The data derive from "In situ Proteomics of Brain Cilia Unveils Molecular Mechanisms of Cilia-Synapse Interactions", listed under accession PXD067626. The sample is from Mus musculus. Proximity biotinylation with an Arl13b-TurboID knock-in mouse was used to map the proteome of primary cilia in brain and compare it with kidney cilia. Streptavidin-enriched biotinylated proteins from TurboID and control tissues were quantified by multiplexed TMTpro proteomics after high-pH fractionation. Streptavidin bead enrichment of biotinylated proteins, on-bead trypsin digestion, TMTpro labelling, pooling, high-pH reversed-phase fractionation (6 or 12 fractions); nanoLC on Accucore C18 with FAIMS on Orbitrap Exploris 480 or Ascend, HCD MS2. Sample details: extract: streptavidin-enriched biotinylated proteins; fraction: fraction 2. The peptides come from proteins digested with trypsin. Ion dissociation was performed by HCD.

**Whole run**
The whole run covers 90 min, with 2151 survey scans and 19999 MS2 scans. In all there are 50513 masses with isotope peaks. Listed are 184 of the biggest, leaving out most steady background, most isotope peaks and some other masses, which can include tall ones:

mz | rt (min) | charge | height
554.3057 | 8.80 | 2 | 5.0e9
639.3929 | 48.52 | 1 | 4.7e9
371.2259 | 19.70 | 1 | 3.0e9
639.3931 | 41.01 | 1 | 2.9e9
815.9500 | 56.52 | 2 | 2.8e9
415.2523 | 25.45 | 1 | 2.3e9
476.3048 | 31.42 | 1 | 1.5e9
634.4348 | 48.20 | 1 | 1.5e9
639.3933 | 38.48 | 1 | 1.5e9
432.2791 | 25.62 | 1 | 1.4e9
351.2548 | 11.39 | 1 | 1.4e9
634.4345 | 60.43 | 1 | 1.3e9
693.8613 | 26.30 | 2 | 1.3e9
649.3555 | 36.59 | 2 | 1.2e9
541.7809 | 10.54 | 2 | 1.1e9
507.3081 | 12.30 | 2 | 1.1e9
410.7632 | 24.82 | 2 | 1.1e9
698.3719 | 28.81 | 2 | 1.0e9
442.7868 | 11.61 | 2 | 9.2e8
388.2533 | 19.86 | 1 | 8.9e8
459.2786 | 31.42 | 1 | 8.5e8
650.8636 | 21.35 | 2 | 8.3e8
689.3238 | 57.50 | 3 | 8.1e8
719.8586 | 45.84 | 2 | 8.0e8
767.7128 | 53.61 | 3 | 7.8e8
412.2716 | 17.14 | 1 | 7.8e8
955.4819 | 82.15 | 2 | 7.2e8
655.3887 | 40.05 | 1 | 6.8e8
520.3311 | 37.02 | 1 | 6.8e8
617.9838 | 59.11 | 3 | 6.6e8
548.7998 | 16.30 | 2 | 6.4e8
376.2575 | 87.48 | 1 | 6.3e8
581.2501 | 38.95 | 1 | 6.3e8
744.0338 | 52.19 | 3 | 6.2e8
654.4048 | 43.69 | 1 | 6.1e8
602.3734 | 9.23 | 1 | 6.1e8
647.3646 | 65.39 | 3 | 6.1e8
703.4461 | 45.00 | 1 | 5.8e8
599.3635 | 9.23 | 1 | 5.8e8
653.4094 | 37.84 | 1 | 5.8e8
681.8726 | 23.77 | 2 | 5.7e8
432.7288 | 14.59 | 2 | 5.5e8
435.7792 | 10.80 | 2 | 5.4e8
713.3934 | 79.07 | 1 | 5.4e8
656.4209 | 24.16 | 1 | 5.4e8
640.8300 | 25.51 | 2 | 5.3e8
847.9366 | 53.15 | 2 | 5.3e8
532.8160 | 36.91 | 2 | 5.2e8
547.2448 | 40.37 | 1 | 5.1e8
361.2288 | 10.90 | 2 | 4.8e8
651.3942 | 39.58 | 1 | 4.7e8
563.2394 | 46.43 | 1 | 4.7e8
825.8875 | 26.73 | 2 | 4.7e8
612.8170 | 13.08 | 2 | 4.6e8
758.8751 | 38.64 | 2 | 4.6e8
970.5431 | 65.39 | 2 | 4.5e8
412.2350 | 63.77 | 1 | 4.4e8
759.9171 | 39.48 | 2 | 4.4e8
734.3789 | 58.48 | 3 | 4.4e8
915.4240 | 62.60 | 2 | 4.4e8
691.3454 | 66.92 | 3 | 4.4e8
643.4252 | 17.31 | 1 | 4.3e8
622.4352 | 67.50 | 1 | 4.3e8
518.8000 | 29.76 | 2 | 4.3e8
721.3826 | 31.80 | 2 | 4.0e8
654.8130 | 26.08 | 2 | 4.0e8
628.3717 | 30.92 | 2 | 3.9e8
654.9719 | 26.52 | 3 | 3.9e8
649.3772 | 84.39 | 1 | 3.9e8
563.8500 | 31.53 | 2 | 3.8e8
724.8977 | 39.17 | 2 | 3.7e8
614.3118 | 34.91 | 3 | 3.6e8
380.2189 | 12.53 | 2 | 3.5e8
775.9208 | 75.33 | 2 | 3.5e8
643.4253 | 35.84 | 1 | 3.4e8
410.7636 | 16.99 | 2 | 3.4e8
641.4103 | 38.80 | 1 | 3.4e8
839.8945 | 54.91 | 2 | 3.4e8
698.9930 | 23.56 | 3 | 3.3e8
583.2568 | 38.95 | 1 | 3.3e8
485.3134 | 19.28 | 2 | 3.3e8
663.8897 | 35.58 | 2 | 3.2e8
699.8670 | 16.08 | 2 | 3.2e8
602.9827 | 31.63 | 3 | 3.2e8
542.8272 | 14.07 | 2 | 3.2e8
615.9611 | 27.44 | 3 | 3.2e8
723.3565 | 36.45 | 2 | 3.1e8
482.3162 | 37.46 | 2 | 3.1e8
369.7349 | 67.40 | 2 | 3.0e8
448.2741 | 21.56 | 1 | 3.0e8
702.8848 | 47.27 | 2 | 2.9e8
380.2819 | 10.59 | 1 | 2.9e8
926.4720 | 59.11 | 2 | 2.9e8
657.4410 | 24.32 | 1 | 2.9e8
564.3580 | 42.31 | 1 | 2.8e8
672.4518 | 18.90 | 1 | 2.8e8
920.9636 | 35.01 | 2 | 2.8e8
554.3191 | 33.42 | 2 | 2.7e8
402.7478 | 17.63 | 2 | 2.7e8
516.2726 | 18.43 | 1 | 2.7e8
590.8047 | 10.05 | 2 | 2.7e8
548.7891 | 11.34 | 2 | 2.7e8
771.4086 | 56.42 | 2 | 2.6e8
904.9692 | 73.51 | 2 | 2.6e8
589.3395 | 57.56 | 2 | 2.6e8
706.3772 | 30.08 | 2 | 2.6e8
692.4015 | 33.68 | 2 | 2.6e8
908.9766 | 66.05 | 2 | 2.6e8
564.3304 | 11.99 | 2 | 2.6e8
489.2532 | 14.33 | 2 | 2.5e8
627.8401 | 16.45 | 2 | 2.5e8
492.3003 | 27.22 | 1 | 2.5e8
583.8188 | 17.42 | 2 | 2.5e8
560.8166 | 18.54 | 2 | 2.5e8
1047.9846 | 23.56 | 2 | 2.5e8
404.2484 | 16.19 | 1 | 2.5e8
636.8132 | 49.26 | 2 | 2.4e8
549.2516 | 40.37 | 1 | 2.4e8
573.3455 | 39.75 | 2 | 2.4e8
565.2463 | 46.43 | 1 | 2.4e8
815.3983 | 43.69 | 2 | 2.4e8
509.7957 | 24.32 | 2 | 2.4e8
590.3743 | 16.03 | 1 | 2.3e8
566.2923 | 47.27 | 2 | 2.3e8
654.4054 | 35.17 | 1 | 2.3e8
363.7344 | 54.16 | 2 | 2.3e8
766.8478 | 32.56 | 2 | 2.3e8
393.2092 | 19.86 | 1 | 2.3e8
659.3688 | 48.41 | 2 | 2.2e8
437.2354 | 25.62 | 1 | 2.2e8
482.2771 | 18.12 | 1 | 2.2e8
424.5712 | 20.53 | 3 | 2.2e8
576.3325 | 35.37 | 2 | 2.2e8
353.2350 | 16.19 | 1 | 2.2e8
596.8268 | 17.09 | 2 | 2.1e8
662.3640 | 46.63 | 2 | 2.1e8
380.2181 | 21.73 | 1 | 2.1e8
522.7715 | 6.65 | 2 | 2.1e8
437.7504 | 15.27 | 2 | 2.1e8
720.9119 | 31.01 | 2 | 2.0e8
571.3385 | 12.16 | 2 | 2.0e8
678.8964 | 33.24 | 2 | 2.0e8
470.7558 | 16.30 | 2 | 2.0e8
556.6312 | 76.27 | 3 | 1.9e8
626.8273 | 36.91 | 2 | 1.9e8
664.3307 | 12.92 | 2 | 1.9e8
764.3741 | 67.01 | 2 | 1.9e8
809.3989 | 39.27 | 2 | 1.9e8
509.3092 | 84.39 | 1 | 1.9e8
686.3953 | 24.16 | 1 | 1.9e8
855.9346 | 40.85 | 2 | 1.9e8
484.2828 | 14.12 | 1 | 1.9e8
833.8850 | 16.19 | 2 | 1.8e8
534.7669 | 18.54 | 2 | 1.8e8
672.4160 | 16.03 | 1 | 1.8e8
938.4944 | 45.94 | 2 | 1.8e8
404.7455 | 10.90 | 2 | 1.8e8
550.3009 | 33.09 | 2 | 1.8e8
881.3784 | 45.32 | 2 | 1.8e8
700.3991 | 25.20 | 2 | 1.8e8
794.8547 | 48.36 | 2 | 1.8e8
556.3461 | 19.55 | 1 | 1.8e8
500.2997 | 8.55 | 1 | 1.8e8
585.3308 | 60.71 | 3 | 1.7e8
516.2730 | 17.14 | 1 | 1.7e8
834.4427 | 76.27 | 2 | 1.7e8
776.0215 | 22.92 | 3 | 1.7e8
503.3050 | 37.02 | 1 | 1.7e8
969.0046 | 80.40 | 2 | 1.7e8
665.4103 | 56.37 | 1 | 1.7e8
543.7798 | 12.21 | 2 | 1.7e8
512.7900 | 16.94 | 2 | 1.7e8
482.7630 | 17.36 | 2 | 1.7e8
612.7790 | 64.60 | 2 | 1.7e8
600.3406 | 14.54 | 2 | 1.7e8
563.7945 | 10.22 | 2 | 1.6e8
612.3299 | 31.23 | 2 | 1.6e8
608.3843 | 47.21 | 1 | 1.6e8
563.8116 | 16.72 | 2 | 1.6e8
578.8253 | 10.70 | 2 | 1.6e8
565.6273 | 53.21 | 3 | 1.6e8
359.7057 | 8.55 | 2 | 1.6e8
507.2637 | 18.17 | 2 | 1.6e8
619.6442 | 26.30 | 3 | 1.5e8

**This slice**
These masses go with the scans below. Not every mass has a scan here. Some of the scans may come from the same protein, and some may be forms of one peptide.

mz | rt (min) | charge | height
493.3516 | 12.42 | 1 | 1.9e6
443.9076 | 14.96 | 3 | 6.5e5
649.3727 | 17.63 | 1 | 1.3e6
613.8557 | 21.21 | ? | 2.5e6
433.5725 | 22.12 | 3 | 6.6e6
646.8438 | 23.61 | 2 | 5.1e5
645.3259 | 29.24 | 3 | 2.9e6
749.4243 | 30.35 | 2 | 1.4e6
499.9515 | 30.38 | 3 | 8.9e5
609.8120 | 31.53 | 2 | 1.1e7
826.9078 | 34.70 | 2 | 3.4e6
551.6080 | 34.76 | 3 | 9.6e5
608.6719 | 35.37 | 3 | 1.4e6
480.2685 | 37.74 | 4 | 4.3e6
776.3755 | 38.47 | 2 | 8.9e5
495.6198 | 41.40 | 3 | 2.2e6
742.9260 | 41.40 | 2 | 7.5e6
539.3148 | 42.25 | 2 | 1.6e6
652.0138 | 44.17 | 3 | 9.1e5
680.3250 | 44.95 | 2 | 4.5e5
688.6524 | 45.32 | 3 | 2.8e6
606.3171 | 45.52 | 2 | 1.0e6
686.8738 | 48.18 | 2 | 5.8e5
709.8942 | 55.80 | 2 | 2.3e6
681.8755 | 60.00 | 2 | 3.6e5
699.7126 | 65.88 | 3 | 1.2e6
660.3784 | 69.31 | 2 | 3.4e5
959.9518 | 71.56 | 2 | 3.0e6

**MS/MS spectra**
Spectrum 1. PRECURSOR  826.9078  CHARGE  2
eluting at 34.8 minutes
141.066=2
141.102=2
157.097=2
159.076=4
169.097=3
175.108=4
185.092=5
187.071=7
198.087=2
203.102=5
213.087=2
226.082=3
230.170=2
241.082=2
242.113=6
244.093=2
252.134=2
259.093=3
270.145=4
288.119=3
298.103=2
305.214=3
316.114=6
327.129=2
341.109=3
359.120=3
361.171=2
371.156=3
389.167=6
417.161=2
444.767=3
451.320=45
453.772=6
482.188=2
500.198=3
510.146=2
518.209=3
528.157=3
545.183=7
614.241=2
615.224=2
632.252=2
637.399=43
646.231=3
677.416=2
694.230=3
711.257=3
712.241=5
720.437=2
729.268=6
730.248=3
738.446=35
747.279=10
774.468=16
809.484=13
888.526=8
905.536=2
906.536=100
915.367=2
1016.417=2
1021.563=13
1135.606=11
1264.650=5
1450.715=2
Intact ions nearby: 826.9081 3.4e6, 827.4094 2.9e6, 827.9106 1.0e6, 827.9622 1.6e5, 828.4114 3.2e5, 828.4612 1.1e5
Candidate: TTGEENDPATWK[+304.2071] 0.99
Ions assigned:
  141.066 int(TG-H2O)
  141.102 int(PA-CO)
  159.076 int(TG)
  169.097 int(PA)
  175.108 a2
  185.092 b2-H2O
  187.071 int(GE)
  203.102 b2
  213.087 int(DP)
  226.082 int(EN-H2O)
  241.082 int(EE-H2O)
  242.113 b3-H2O
  244.093 int(EN)
  252.134 int(PAT-H2O)
  259.093 int(EE)
  270.145 int(PAT)
  288.119 int(TGE)
  298.103 int(GEE-H2O)
  305.214 intact tag
  316.114 int(GEE)
  327.129 int(NDP)
  341.109 int(END-H2O)
  359.120 int(END)
  361.171 a4
  371.156 b4-H2O
  389.167 b4
  417.161 int(TGEE)
  451.320 y1
  500.198 b5-H2O
  518.209 b5
  614.241 b6-H2O
  615.224 b6-NH3
  632.252 b6
  637.399 y2
  720.437 y3-H2O
  729.268 b7-H2O
  730.248 b7-NH3
  738.446 y3
  747.279 b7
  809.484 y4
  888.526 y5-H2O
  906.536 y5
  915.367 b9
  1016.417 b10
  1021.563 y6
  1135.606 y7
  1264.650 y8
  1450.715 y10

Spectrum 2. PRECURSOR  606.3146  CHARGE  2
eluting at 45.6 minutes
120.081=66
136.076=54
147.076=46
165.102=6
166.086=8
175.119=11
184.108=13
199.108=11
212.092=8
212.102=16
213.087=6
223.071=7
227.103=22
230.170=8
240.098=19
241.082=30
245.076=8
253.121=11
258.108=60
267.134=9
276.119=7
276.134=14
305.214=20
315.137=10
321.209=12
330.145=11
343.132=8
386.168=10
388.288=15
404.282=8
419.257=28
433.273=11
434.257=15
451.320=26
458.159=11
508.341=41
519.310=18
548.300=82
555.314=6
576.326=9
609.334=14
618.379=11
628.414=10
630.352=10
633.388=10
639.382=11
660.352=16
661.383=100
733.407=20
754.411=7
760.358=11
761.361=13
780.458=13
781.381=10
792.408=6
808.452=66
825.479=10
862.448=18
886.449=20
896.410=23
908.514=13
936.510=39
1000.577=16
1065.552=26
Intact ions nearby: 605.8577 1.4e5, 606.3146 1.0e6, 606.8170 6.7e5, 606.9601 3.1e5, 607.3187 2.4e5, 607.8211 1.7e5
Candidate: [+304.2071]-QDIFQEQ 0.98
Ions assigned:
  120.081 F immonium
  147.076 y1
  258.108 y2-H2O
  276.119 y2
  276.134 int(FQ)
  305.214 intact tag
  386.168 y3-H2O
  433.273 b1
  548.300 b2
  633.388 a3
  661.383 b3
  780.458 a4
  808.452 b4
  908.514 a5
  936.510 b5
  1065.552 b6

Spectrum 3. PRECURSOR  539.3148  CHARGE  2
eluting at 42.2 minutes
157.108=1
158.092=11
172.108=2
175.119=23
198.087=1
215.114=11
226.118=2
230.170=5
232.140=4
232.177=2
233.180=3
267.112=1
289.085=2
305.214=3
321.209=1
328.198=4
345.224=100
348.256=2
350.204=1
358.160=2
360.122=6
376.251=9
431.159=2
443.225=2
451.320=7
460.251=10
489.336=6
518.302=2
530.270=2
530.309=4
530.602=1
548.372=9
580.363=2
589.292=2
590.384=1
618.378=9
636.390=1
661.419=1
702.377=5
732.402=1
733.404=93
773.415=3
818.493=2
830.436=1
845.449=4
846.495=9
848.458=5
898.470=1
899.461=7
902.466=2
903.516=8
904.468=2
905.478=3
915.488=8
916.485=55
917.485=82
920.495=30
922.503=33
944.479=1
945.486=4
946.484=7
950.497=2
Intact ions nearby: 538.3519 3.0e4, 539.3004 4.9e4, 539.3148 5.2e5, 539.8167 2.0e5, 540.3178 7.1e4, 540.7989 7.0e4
Candidate: [+304.2071]-ALEDLGR 0.99
Ions assigned:
  157.108 y1-H2O
  158.092 y1-NH3
  175.119 y1
  215.114 y2-NH3
  232.140 y2
  305.214 intact tag
  328.198 y3-NH3
  345.224 y3
  348.256 a1
  358.160 int(LED)
  376.251 b1
  443.225 y4-NH3
  460.251 y4
  489.336 b2
  530.309 precursor-H2O^2+
  589.292 y5
  590.384 a3
  618.378 b3
  702.377 y6
  733.404 b4
  818.493 a5
  846.495 b5
  903.516 b6

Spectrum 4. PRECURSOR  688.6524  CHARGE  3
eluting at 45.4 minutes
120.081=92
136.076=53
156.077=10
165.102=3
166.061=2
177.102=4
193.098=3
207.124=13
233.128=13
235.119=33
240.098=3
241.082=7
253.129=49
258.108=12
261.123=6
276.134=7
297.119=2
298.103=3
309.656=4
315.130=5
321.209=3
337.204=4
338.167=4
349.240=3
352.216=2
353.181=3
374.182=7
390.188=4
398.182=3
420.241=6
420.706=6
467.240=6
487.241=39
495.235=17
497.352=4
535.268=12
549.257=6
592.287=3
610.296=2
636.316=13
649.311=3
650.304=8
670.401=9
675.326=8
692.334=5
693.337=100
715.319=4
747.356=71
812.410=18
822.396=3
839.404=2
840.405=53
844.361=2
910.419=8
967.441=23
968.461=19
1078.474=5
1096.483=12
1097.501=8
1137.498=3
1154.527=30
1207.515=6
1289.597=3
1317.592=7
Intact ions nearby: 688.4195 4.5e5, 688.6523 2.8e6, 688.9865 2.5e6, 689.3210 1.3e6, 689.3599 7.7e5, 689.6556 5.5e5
Candidate: [+304.2071]-DDTGFQEGYPYPHPH 0.99
Ions assigned:
  120.081 F immonium
  136.076 Y immonium
  156.077 y1
  233.128 int(YP-CO)
  235.119 y2-H2O
  240.098 int(QE-H2O)
  253.129 y2
  258.108 int(QE)
  261.123 int(YP)
  276.134 int(FQ)
  297.119 int(QEG-H2O)
  315.130 int(QEG)
  374.182 y6^2+
  390.188 y3
  398.182 int(YPH)
  420.241 b1
  487.241 y4
  495.235 int(PYPH)
  535.268 b2
  592.287 int(PYPHP)
  636.316 b3
  650.304 y5
  675.326 b4-H2O
  693.337 b4
  747.356 y6
  812.410 a5
  822.396 b5-H2O
  840.405 b5
  910.419 y7
  967.441 y8
  968.461 b6
  1078.474 y9-H2O
  1096.483 y9
  1097.501 b7
  1137.498 b8-NH3
  1154.527 b8
  1207.515 y10-NH3
  1289.597 a9
  1317.592 b9

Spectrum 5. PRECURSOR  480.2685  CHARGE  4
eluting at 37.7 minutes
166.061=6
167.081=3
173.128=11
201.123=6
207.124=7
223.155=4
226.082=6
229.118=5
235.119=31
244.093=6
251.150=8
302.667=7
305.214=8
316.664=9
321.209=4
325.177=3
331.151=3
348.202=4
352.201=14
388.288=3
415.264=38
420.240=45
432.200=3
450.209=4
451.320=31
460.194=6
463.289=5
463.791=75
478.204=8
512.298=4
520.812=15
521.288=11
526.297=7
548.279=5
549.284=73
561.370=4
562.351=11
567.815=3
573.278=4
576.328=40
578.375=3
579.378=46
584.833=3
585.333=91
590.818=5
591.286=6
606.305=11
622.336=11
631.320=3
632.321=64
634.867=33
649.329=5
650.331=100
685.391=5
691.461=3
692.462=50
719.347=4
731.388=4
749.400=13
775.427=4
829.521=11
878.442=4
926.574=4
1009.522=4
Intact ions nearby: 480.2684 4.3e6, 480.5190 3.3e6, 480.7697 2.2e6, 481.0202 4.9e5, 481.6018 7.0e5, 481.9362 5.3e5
Candidate: [+304.2071]-DETVENPHLQK[+304.2071] 0.99
Ions assigned:
  173.128 int(TV-CO)
  201.123 int(TV)
  207.124 int(PH-CO)
  223.155 int(HL-CO)
  226.082 int(EN-H2O)
  229.118 int(VE)
  235.119 int(PH)
  244.093 int(EN)
  251.150 int(HL)
  305.214 intact tag
  348.202 int(PHL)
  415.264 y4^2+
  420.240 b1
  451.320 y1
  463.791 y5^2+
  478.204 int(ENPH)
  512.298 y6-NH3^2+
  520.812 y6^2+
  521.288 a2
  549.284 b2
  561.370 y2-H2O
  562.351 y2-NH3
  576.328 y7-H2O^2+
  579.378 y2
  585.333 y7^2+
  622.336 a3
  632.321 b3-H2O
  634.867 y8^2+
  650.331 b3
  685.391 y9^2+
  692.462 y3
  731.388 b4-H2O
  749.400 b4
  829.521 y4
  878.442 b5
  926.574 y5

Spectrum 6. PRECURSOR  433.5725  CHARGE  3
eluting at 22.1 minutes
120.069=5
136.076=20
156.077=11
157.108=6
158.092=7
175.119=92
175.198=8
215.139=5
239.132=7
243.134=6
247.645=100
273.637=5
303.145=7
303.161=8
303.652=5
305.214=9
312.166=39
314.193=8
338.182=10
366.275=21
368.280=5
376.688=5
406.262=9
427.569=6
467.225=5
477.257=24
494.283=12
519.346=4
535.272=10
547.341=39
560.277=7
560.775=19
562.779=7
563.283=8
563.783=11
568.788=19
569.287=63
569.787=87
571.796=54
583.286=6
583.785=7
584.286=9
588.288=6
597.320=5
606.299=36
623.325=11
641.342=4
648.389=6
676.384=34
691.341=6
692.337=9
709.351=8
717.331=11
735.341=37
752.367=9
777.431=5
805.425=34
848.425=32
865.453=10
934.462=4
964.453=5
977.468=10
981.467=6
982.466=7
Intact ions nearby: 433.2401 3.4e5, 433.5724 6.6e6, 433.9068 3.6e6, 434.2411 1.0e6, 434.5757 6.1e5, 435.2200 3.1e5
Candidate: [+304.2071]-ELEEYRR 0.99
Ions assigned:
  136.076 Y immonium
  157.108 y1-H2O
  158.092 y1-NH3
  175.119 y1
  215.139 int(LE-CO)
  239.132 y3-NH3^2+
  243.134 int(LE)
  247.645 y3^2+
  303.161 y4-H2O^2+
  303.652 y4-NH3^2+
  305.214 intact tag
  312.166 y4^2+
  314.193 y2-NH3
  376.688 y5^2+
  406.262 a1
  427.569 precursor-H2O^3+
  477.257 y3-NH3
  494.283 y3
  519.346 a2
  547.341 b2
  606.299 y4-NH3
  623.325 y4
  648.389 a3
  676.384 b3
  735.341 y5-NH3
  752.367 y5
  777.431 a4
  805.425 b4
  848.425 y6-NH3
  865.453 y6

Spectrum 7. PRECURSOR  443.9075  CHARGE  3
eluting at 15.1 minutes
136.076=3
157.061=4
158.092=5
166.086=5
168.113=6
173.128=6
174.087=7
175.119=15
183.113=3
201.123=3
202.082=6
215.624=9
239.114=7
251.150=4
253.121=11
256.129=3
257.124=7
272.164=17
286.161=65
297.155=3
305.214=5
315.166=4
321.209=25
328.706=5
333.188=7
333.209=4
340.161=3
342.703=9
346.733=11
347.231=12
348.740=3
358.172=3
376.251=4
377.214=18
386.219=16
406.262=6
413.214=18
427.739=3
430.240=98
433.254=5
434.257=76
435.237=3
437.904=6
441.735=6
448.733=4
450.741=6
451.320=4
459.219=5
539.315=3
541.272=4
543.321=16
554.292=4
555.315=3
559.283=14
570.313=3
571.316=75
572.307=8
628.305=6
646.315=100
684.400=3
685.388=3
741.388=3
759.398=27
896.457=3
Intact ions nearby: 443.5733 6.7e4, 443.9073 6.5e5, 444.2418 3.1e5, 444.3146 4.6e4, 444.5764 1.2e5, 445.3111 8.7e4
Candidate: [+304.2071]-EHLSEPGTR 0.99
Ions assigned:
  158.092 y1-NH3
  173.128 int(LS-CO)
  175.119 y1
  183.113 int(LS-H2O)
  201.123 int(LS)
  215.624 y4^2+
  251.150 int(HL)
  256.129 int(PGT)
  286.161 b2^2+
  305.214 intact tag
  333.188 y3
  342.703 b3^2+
  377.214 b4-H2O^2+
  386.219 b4^2+
  406.262 a1
  413.214 y4-NH3
  430.240 y4
  434.257 b1
  437.904 precursor-H2O^3+
  441.735 b5-H2O^2+
  448.733 y8^2+
  450.741 b5^2+
  541.272 y5-H2O
  543.321 a2
  559.283 y5
  571.316 b2
  628.305 y6-H2O
  646.315 y6
  684.400 b3
  741.388 y7-H2O
  759.398 y7
  896.457 y8

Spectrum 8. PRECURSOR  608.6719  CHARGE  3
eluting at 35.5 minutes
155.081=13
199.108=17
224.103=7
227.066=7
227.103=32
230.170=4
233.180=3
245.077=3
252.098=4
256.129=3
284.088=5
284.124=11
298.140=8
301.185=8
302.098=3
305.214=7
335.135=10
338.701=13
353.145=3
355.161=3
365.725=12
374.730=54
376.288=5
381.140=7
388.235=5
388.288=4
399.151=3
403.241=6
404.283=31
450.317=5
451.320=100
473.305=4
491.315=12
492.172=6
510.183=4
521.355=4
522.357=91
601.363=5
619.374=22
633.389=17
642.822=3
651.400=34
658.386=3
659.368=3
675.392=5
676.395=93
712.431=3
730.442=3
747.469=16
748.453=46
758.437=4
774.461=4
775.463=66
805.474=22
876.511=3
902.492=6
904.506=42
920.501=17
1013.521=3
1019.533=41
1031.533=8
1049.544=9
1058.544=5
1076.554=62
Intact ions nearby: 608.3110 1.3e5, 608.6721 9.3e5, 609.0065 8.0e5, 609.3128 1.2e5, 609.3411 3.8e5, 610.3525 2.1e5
Candidate: [+304.2071]-VSQGVEDGPEAK[+304.2071] 0.99
Ions assigned:
  155.081 int(GP)
  199.108 int(PE-CO)
  227.066 int(ED-H2O)
  227.103 int(PE)
  245.077 int(ED)
  284.088 int(EDG-H2O)
  284.124 int(GPE)
  298.140 int(PEA)
  302.098 int(EDG)
  305.214 intact tag
  355.161 int(GPEA)
  365.725 y4-H2O^2+
  374.730 y4^2+
  376.288 a1
  399.151 int(EDGP)
  403.241 y5^2+
  404.283 b1
  451.320 y1
  473.305 b2-H2O
  491.315 b2
  522.357 y2
  601.363 b3-H2O
  619.374 b3
  633.389 y3-H2O
  651.400 y3
  658.386 b4-H2O
  659.368 b4-NH3
  676.395 b4
  730.442 y4-H2O
  747.469 a5
  748.453 y4
  758.437 b5-NH3
  775.463 b5
  805.474 y5
  876.511 a6
  902.492 y6-H2O
  904.506 b6
  920.501 y6
  1019.533 b7
  1031.533 y7-H2O
  1049.544 y7
  1058.544 b8-H2O
  1076.554 b8

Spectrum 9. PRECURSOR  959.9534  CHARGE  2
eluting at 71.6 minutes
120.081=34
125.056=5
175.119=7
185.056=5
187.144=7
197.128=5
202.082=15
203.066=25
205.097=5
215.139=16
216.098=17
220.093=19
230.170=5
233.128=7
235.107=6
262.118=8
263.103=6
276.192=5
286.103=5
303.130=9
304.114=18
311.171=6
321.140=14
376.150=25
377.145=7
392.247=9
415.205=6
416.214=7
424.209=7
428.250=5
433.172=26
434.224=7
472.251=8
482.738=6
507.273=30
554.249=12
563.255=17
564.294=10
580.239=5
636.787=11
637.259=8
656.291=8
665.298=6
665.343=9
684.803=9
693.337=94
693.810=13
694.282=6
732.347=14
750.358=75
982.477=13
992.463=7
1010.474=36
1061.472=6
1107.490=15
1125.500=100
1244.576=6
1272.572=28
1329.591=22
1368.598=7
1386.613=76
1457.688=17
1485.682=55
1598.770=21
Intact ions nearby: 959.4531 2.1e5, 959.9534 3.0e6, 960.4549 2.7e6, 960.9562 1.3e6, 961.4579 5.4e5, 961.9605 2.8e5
Candidate: [+304.2071]-SDGEGPYDFGGVLTNS 0.99
Ions assigned:
  120.081 F immonium
  187.144 int(LT-CO)
  197.128 int(LT-H2O)
  202.082 y2-H2O
  203.066 y2-NH3
  205.097 int(FG)
  215.139 int(LT)
  216.098 int(TN)
  220.093 y2
  235.107 int(DF-CO)
  262.118 int(FGG)
  263.103 int(DF)
  303.130 y3-H2O
  304.114 y3-NH3
  321.140 y3
  376.150 int(PYD)
  377.145 int(DFGG)
  392.247 b1
  416.214 y4-H2O
  428.250 int(VLTN)
  433.172 int(GPYD)
  434.224 y4
  507.273 b2
  564.294 b3
  580.239 int(PYDFG)
  637.259 int(PYDFGG)
  665.343 a4
  693.337 b4
  732.347 b5-H2O
  750.358 b5
  982.477 a7
  992.463 b7-H2O
  1010.474 b7
  1107.490 b8-H2O
  1125.500 b8
  1244.576 a9
  1272.572 b9
  1329.591 b10
  1368.598 b11-H2O
  1386.613 b11
  1457.688 a12
  1485.682 b12
  1598.770 b13

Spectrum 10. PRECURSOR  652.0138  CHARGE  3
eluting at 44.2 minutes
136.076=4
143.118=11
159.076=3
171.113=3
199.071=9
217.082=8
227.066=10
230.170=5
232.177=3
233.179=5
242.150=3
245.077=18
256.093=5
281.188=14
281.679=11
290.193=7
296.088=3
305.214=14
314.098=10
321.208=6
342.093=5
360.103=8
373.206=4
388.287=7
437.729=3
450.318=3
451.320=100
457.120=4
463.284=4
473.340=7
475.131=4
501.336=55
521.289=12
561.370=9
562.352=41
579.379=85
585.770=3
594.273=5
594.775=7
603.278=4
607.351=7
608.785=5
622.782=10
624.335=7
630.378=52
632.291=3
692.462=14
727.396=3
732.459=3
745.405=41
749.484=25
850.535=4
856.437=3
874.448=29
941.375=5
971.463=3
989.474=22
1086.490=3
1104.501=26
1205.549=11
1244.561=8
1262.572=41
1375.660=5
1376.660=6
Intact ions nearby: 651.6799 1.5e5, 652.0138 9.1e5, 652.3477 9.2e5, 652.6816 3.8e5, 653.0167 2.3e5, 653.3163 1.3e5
Candidate: [+304.2071]-PVEDEDDTGLQK[+304.2071] 0.99
Ions assigned:
  143.118 int(GL-CO)
  159.076 int(TG)
  171.113 int(GL)
  199.071 int(DT-H2O)
  217.082 int(DT)
  227.066 int(ED-H2O)
  242.150 int(LQ)
  245.077 int(ED)
  281.679 y2-NH3^2+
  290.193 y2^2+
  305.214 intact tag
  342.093 int(DED-H2O)
  360.103 int(DED)
  451.320 y1
  473.340 a2
  475.131 int(DEDD)
  501.336 b2
  561.370 y2-H2O
  562.352 y2-NH3
  579.379 y2
  630.378 b3
  692.462 y3
  727.396 b4-H2O
  732.459 y4-NH3
  745.405 b4
  749.484 y4
  850.535 y5
  856.437 b5-H2O
  874.448 b5
  971.463 b6-H2O
  989.474 b6
  1086.490 b7-H2O
  1104.501 b7
  1205.549 b8
  1244.561 b9-H2O
  1262.572 b9
  1375.660 b10
  1376.660 b10 isotope

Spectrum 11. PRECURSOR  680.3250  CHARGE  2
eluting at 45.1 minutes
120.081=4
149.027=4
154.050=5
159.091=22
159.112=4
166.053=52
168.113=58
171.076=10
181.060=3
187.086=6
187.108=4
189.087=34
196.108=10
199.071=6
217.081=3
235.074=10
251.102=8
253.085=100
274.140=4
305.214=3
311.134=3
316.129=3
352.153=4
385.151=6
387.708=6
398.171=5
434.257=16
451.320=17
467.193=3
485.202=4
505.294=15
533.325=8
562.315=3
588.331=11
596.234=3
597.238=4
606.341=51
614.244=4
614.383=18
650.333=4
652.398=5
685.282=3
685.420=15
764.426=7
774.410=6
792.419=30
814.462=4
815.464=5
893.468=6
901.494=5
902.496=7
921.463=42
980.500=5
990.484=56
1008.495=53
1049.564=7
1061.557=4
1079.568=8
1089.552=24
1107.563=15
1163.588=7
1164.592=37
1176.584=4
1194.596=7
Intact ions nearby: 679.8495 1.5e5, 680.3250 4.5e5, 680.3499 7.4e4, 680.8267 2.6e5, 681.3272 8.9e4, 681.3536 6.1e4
Candidate: [+304.2071]-EATWESVSM[+15.9949] 0.99
Ions assigned:
  159.091 W immonium
  159.112 int(SV-CO)
  166.053 y1
  187.108 int(SV)
  189.087 y2-CH4SO
  199.071 int(ES-H2O)
  217.081 int(ES)
  235.074 y2-H2O
  253.085 y2
  274.140 int(SVS)
  305.214 intact tag
  316.129 int(WE)
  352.153 y3
  434.257 b1
  505.294 b2
  588.331 b3-H2O
  606.341 b3
  764.426 a4
  774.410 b4-H2O
  792.419 b4
  893.468 a5
  921.463 b5
  980.500 a6
  990.484 b6-H2O
  1008.495 b6
  1079.568 a7
  1089.552 b7-H2O
  1107.563 b7
  1176.584 b8-H2O
  1194.596 b8

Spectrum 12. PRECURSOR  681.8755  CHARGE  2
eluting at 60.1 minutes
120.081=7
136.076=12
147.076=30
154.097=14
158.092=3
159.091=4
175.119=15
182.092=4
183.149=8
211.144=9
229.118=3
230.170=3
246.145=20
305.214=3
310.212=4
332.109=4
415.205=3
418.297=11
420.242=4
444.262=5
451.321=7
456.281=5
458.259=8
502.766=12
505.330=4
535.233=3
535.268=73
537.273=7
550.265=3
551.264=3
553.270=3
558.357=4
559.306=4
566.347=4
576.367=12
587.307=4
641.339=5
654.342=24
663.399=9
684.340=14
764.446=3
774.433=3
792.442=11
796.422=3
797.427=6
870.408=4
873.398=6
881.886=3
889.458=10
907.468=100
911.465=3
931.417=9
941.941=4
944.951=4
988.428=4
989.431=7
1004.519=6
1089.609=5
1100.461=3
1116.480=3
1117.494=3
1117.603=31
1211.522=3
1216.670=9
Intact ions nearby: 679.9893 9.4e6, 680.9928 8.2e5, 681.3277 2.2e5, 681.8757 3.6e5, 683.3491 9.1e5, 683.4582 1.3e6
Candidate: [+304.2071]-LSASEDPLVQ 0.99
Ions assigned:
  147.076 y1
  183.149 int(PL-CO)
  211.144 int(PL)
  229.118 y2-NH3
  246.145 y2
  305.214 intact tag
  310.212 int(PLV)
  332.109 int(SED)
  418.297 b1
  456.281 y4
  505.330 b2
  558.357 b3-H2O
  576.367 b3
  663.399 b4
  764.446 a5
  774.433 b5-H2O
  792.442 b5
  889.458 b6-H2O
  907.468 b6
  1004.519 b7
  1089.609 a8
  1117.603 b8
  1216.670 b9

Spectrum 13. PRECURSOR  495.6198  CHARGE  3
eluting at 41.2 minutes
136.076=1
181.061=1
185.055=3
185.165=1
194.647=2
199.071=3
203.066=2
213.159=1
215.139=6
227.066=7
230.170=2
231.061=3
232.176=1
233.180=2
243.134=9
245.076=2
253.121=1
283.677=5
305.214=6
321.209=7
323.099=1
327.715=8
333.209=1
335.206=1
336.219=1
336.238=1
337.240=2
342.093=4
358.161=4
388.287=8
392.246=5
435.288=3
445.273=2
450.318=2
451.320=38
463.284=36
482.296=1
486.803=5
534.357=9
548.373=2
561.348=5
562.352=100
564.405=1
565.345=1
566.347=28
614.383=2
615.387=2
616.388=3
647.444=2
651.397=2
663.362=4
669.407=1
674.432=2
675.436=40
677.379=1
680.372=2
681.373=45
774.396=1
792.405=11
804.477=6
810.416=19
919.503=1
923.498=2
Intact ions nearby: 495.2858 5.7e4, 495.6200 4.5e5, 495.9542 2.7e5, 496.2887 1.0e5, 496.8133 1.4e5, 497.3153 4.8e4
Candidate: [+304.2071]-SAVLEDDK[+304.2071] 0.99
Ions assigned:
  185.165 int(VL-CO)
  203.066 int(DD-CO)
  213.159 int(VL)
  215.139 int(LE-CO)
  227.066 int(ED-H2O)
  231.061 int(DD)
  243.134 int(LE)
  245.076 int(ED)
  283.677 y2^2+
  305.214 intact tag
  358.161 int(LED)
  392.246 b1
  435.288 a2
  445.273 b2-H2O
  451.320 y1
  463.284 b2
  534.357 a3
  562.352 b3
  566.347 y2
  647.444 a4
  663.362 y3-H2O
  675.436 b4
  681.373 y3
  792.405 y4-H2O
  804.477 b5
  810.416 y4
  919.503 b6
  923.498 y5

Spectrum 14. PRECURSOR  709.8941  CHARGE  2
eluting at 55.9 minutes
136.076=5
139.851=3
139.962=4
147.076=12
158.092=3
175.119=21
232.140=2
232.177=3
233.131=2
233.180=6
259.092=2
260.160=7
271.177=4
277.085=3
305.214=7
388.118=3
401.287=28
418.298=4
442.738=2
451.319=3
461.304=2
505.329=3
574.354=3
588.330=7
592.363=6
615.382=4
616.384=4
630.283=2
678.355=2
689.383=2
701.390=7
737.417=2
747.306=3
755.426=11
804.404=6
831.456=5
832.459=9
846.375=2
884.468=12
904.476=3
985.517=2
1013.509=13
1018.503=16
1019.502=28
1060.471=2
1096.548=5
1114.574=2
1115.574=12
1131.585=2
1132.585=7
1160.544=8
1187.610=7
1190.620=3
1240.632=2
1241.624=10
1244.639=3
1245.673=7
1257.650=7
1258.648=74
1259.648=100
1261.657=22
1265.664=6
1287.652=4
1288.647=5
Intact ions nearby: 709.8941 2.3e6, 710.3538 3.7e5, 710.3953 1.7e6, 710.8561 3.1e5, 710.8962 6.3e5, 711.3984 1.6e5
Candidate: [+304.2071]-PGESEVDLLR 0.98
Ions assigned:
  158.092 y1-NH3
  175.119 y1
  271.177 y2-NH3
  305.214 intact tag
  401.287 y3
  588.330 b3
  615.382 y5
  804.404 b5
  831.456 y7
  1018.503 b7
  1131.585 b8

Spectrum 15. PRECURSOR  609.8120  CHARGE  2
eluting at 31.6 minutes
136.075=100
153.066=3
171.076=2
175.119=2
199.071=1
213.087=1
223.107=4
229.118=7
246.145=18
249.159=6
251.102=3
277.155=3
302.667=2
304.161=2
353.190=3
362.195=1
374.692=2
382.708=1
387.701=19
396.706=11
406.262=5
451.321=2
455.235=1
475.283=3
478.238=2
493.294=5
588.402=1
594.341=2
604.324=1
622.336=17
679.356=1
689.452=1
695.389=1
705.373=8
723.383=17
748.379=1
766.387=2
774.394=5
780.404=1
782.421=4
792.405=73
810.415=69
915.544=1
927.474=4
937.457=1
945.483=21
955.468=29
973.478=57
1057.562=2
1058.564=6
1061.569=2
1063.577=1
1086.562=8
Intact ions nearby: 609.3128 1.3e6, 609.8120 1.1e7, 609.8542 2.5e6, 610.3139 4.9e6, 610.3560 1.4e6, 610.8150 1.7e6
Candidate: [+304.2071]-TSETSYLN 0.99
Ions assigned:
  136.075 Y immonium
  223.107 int(SY-CO)
  229.118 y2-NH3
  246.145 y2
  249.159 int(YL-CO)
  251.102 int(SY)
  277.155 int(YL)
  406.262 b1
  475.283 b2-H2O
  493.294 b2
  594.341 a3
  604.324 b3-H2O
  622.336 b3
  695.389 a4
  705.373 b4-H2O
  723.383 b4
  782.421 a5
  792.405 b5-H2O
  810.415 b5
  945.483 a6
  955.468 b6-H2O
  973.478 b6
  1058.564 a7
  1086.562 b7

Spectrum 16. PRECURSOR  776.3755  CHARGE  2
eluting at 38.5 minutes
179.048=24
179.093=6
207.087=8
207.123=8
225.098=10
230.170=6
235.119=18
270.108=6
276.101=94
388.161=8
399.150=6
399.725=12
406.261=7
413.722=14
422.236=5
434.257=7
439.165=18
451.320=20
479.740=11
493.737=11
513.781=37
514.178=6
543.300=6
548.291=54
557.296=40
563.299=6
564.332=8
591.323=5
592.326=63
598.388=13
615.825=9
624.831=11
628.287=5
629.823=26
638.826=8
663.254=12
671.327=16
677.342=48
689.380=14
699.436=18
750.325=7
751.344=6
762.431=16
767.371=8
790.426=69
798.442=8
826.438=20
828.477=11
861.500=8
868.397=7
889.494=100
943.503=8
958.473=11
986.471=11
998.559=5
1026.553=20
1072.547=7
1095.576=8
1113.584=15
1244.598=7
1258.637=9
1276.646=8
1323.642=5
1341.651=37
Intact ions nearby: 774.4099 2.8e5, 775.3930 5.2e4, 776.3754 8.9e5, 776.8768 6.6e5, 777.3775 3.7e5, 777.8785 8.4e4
Candidate: [+304.2071]-EENIVHSYPC[+57.0215] 0.99
Ions assigned:
  179.048 y1
  207.087 int(HS-H2O)
  225.098 int(HS)
  276.101 y2
  388.161 int(HSY)
  406.261 a1
  434.257 b1
  439.165 y3
  513.781 b6^2+
  548.291 b7-H2O^2+
  557.296 b7^2+
  563.299 b2
  629.823 b8-H2O^2+
  638.826 b8^2+
  663.254 y5
  677.342 b3
  762.431 a4
  767.371 precursor-H2O^2+
  790.426 b4
  861.500 a5
  889.494 b5
  998.559 a6
  1026.553 b6
  1095.576 b7-H2O
  1113.584 b7
  1258.637 b8-H2O
  1276.646 b8

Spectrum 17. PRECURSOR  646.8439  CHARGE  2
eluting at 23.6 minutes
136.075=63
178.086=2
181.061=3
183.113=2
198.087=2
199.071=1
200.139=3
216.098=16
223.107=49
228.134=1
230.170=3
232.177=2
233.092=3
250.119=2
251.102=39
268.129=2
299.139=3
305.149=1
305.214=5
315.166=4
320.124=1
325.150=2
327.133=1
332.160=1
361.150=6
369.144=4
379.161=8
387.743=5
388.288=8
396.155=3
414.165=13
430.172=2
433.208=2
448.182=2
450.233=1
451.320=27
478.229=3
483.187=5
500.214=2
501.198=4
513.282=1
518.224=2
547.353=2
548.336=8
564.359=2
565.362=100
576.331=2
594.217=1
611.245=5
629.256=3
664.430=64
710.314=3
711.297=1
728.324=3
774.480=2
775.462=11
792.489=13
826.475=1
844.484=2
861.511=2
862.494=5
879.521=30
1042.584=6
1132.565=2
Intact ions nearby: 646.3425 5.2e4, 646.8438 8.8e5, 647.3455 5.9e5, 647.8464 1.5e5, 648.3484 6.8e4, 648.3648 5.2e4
Candidate: SYYSQVNK[+304.2071] 0.99
Ions assigned:
  136.075 Y immonium
  198.087 int(SQ-H2O)
  200.139 int(QV-CO)
  216.098 int(SQ)
  223.107 a2
  228.134 int(QV)
  233.092 b2-H2O
  251.102 b2
  299.139 int(YY-CO)
  305.214 intact tag
  315.166 int(SQV)
  327.133 int(YY)
  361.150 int(YSQ-H2O)
  379.161 int(YSQ)
  396.155 b3-H2O
  414.165 b3
  451.320 y1
  478.229 int(YSQV)
  483.187 b4-H2O
  501.198 b4
  513.282 y6-NH3^2+
  547.353 y2-H2O
  548.336 y2-NH3
  565.362 y2
  611.245 b5-H2O
  629.256 b5
  664.430 y3
  710.314 b6-H2O
  711.297 b6-NH3
  728.324 b6
  774.480 y4-H2O
  775.462 y4-NH3
  792.489 y4
  861.511 y5-H2O
  862.494 y5-NH3
  879.521 y5
  1042.584 y6

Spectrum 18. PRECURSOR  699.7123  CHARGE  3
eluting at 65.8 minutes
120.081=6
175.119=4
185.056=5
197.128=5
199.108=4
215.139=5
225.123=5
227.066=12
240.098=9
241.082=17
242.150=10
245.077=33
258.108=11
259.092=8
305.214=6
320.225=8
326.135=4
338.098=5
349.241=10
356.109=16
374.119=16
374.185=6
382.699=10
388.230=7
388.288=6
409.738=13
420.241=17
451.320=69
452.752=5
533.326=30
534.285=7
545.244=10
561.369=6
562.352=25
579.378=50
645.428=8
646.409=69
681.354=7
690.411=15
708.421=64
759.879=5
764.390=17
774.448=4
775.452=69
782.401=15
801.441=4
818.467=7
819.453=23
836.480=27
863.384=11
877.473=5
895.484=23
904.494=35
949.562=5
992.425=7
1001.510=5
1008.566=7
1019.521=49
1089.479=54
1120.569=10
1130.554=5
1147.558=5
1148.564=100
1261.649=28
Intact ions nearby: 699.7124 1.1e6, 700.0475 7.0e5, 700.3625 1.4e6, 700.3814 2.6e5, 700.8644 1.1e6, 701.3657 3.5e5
Candidate: [+304.2071]-DLLEEDELQEQK[+304.2071] 0.99
Ions assigned:
  227.066 int(ED-H2O)
  240.098 int(QE-H2O)
  241.082 int(EE-H2O)
  242.150 int(LQ)
  245.077 int(ED)
  258.108 int(QE)
  259.092 int(EE)
  305.214 intact tag
  356.109 int(EED-H2O)
  374.119 int(EED)
  409.738 y4-H2O^2+
  420.241 b1
  451.320 y1
  533.326 b2
  561.369 y2-H2O
  562.352 y2-NH3
  579.378 y2
  646.409 b3
  690.411 y3-H2O
  708.421 y3
  775.452 b4
  818.467 y4-H2O
  819.453 y4-NH3
  836.480 y4
  904.494 b5
  949.562 y5
  1001.510 b6-H2O
  1019.521 b6
  1120.569 a7
  1130.554 b7-H2O
  1148.564 b7
  1261.649 b8

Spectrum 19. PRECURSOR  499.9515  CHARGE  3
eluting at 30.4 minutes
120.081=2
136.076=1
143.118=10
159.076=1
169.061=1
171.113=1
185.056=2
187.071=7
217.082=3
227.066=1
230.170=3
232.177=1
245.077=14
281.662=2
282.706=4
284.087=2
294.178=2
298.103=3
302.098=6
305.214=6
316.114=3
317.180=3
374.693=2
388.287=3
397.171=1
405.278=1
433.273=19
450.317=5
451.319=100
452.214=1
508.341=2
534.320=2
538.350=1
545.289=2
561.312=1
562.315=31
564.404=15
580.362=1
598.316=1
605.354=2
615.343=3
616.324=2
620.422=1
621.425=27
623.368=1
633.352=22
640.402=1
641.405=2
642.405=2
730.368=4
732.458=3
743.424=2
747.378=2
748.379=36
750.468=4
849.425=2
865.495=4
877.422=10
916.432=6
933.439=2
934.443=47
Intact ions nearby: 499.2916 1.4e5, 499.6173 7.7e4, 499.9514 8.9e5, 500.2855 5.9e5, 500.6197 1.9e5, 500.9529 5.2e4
Candidate: [+304.2071]-QEADEGLK[+304.2071] 0.99
Ions assigned:
  143.118 int(GL-CO)
  159.076 int(AD-CO)
  171.113 int(GL)
  187.071 int(AD)
  217.082 int(DE-CO)
  227.066 int(DE-H2O)
  245.077 int(DE)
  282.706 y2^2+
  284.087 int(DEG-H2O)
  298.103 int(EAD-H2O)
  302.098 int(DEG)
  305.214 intact tag
  316.114 int(EAD)
  405.278 a1
  433.273 b1
  451.319 y1
  534.320 a2
  545.289 b2-NH3
  562.315 b2
  564.404 y2
  605.354 a3
  615.343 b3-H2O
  616.324 b3-NH3
  621.425 y3
  633.352 b3
  730.368 b4-H2O
  732.458 y4-H2O
  748.379 b4
  750.468 y4
  849.425 a5
  865.495 y5
  877.422 b5
  916.432 b6-H2O
  934.443 b6

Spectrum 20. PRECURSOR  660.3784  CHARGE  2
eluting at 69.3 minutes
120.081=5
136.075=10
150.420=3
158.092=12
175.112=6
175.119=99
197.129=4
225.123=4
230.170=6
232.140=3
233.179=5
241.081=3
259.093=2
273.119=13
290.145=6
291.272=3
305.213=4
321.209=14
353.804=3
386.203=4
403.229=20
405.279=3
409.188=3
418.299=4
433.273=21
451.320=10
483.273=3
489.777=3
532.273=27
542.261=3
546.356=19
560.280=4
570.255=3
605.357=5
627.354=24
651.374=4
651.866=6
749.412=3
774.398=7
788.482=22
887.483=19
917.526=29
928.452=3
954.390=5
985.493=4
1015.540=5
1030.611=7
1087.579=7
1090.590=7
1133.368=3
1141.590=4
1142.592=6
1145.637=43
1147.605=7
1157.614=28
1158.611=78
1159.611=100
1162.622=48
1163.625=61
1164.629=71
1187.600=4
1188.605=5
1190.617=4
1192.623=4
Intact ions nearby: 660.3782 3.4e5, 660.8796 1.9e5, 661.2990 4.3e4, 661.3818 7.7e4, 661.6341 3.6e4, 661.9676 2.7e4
Candidate: [+304.2071]-QLLEELDR 0.98
Ions assigned:
  158.092 y1-NH3
  175.119 y1
  273.119 y2-NH3
  290.145 y2
  305.213 intact tag
  386.203 y3-NH3
  403.229 y3
  405.279 a1
  433.273 b1
  532.273 y4
  546.356 b2
  651.374 precursor-H2O^2+
  651.866 precursor-NH3^2+
  774.398 y6
  788.482 b4
  887.483 y7
  917.526 b5
  1030.611 b6
  1145.637 b7

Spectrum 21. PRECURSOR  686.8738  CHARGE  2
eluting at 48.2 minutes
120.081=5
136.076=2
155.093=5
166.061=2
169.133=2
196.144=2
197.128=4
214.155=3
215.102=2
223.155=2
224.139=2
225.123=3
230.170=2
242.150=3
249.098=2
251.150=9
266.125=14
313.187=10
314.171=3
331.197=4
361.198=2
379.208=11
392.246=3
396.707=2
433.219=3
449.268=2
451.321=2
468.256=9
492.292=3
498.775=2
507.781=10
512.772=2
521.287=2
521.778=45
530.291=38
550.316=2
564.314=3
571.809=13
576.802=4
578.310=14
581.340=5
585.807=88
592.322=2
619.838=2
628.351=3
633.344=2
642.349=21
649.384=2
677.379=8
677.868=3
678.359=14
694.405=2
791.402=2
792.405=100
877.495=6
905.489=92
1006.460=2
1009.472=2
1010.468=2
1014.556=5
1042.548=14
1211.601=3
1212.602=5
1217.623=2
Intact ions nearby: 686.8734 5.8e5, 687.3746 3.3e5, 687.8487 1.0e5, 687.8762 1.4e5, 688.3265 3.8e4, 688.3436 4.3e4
Candidate: [+304.2071]-SGEVDLHQLA 0.99
Ions assigned:
  214.155 int(QL-CO)
  215.102 int(VD)
  223.155 int(LH-CO)
  242.150 int(QL)
  251.150 int(LH)
  266.125 int(HQ)
  313.187 y3-H2O
  314.171 y3-NH3
  331.197 y3
  379.208 int(LHQ)
  392.246 b1
  449.268 b2
  468.256 y4
  492.292 int(LHQL)
  512.772 b7-H2O^2+
  521.778 b7^2+
  550.316 a3
  564.314 y5-NH3
  576.802 b8-H2O^2+
  578.310 b3
  581.340 y5
  585.807 b8^2+
  633.344 b9-H2O^2+
  642.349 b9^2+
  649.384 a4
  677.379 b4
  677.868 precursor-H2O^2+
  678.359 precursor-NH3^2+
  792.405 b5
  877.495 a6
  905.489 b6
  1014.556 a7
  1042.548 b7

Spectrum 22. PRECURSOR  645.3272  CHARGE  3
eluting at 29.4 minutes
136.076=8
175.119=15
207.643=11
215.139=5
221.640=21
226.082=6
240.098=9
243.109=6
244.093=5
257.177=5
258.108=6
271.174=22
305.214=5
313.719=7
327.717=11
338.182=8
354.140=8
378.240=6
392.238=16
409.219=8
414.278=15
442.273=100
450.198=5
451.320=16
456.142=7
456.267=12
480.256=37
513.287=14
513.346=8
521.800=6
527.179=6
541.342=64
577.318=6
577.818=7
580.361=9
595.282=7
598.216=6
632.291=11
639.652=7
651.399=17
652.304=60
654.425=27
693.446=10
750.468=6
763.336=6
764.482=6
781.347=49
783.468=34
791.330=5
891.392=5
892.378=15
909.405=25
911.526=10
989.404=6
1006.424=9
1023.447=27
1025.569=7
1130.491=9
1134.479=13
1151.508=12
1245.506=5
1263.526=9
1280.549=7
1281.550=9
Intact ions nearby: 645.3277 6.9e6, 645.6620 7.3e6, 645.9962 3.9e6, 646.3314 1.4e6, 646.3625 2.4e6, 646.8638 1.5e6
Candidate: [+304.2071]-HVLEQNQEGDAAYR 0.99
Ions assigned:
  136.076 Y immonium
  175.119 y1
  221.640 b1^2+
  240.098 int(EQ-H2O)
  243.109 int(QN)
  244.093 int(GDA)
  258.108 int(EQ)
  271.174 b2^2+
  305.214 intact tag
  327.717 b3^2+
  338.182 y2
  392.238 b4^2+
  409.219 y3
  414.278 a1
  442.273 b1
  456.267 b5^2+
  480.256 y4
  513.287 b6^2+
  513.346 a2
  541.342 b2
  577.318 b7^2+
  577.818 b7^2+ isotope
  595.282 y5
  639.652 precursor-NH3^3+
  652.304 y6
  654.425 b3
  763.336 y7-H2O
  781.347 y7
  783.468 b4
  891.392 y8-H2O
  892.378 y8-NH3
  909.405 y8
  911.526 b5
  1006.424 y9-NH3
  1023.447 y9
  1025.569 b6
  1134.479 y10-NH3
  1151.508 y10
  1263.526 y11-NH3
  1280.549 y11
  1281.550 y11 isotope

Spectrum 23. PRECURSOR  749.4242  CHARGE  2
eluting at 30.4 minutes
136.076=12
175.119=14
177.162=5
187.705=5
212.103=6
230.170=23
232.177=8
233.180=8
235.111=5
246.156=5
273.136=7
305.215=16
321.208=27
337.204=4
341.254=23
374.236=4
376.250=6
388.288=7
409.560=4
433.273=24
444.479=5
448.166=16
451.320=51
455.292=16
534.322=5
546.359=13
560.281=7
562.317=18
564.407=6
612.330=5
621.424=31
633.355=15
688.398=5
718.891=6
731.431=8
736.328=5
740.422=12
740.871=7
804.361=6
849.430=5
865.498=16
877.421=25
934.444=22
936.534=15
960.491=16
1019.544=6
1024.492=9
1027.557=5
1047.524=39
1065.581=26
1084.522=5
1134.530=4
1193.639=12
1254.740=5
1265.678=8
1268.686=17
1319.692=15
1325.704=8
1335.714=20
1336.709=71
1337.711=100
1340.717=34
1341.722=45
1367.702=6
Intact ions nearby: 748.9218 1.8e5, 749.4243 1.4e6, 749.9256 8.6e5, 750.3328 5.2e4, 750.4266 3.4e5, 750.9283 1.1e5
The same neutral mass as scan 19, in a different charge state and at about the same time. The peaks in common include that scan's b2, b3, b5, b6, y1, y2, y3 and y5.
Candidate: [+304.2071]-QEADEGLK[+304.2071] 0.98
Ions assigned:
  305.215 intact tag
  433.273 b1
  451.320 y1
  534.322 a2
  562.317 b2
  564.407 y2
  621.424 y3
  633.355 b3
  740.422 precursor-H2O^2+
  849.430 a5
  865.498 y5
  877.421 b5
  934.444 b6
  936.534 y6
  1047.524 b7
  1065.581 y7

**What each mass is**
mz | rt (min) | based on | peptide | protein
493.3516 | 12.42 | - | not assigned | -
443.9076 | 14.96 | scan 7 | [+304.2071]-EHLSEPGTR | Plaa
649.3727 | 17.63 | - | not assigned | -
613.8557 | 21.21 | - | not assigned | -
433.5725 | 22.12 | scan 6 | [+304.2071]-ELEEYRR | Add1
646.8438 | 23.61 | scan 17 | SYYSQVNK[+304.2071] | Scai
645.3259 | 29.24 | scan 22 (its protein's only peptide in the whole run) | [+304.2071]-HVLEQNQEGDAAYR | Auh (rests on one peptide)
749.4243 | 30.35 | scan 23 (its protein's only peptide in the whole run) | [+304.2071]-QEADEGLK[+304.2071] | Wdr7 (rests on one peptide)
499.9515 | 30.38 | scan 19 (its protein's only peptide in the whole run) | [+304.2071]-QEADEGLK[+304.2071] | Wdr7 (rests on one peptide)
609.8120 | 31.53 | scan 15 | [+304.2071]-TSETSYLN | Scai
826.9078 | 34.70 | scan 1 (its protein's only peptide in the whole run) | TTGEENDPATWK[+304.2071] | Dnm1l (rests on one peptide)
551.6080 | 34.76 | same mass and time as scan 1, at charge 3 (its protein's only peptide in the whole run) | TTGEENDPATWK[+304.2071] | Dnm1l (rests on one peptide)
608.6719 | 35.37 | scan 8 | [+304.2071]-VSQGVEDGPEAK[+304.2071] | Sae1
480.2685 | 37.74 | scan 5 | [+304.2071]-DETVENPHLQK[+304.2071] | Scai
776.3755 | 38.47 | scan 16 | [+304.2071]-EENIVHSYPC[+57.0215] | Iars2
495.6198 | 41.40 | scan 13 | [+304.2071]-SAVLEDDK[+304.2071] | Acsl1
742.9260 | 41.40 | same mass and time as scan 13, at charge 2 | [+304.2071]-SAVLEDDK[+304.2071] | Acsl1
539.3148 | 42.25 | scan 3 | [+304.2071]-ALEDLGR | Acsl1
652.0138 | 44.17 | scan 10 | [+304.2071]-PVEDEDDTGLQK[+304.2071] | Pcdh1
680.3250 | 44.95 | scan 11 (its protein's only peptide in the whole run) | [+304.2071]-EATWESVSM[+15.9949] | Pfkm (rests on one peptide)
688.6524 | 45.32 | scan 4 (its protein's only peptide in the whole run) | [+304.2071]-DDTGFQEGYPYPHPH | Mrpl37 (rests on one peptide)
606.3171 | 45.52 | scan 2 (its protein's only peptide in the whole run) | [+304.2071]-QDIFQEQ | Copg2 (rests on one peptide)
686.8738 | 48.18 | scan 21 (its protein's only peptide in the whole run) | [+304.2071]-SGEVDLHQLA | Ferry3 (rests on one peptide)
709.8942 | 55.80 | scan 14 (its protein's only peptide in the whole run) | [+304.2071]-PGESEVDLLR | Rpap1 (rests on one peptide)
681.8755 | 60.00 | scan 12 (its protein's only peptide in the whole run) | [+304.2071]-LSASEDPLVQ | Lss (rests on one peptide)
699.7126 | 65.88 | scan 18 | [+304.2071]-DLLEEDELQEQK[+304.2071] | Ptpn23
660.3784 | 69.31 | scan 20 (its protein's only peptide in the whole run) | [+304.2071]-QLLEELDR | Gria4 (rests on one peptide)
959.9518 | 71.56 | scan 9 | [+304.2071]-SDGEGPYDFGGVLTNS | Scai

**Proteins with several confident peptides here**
- Scans 3 and 13: 2 peptides of Long-chain-fatty-acid--CoA ligase 1 (Acsl1, P41216). These scans cover residues 74-81 and 251-257 of its 699 residues.
- Scans 5, 9, 15 and 17: 4 peptides of Protein SCAI (Scai, Q8C8N2). These scans cover residues 141-148, 161-168, 378-393 and 573-583 of its 606 residues.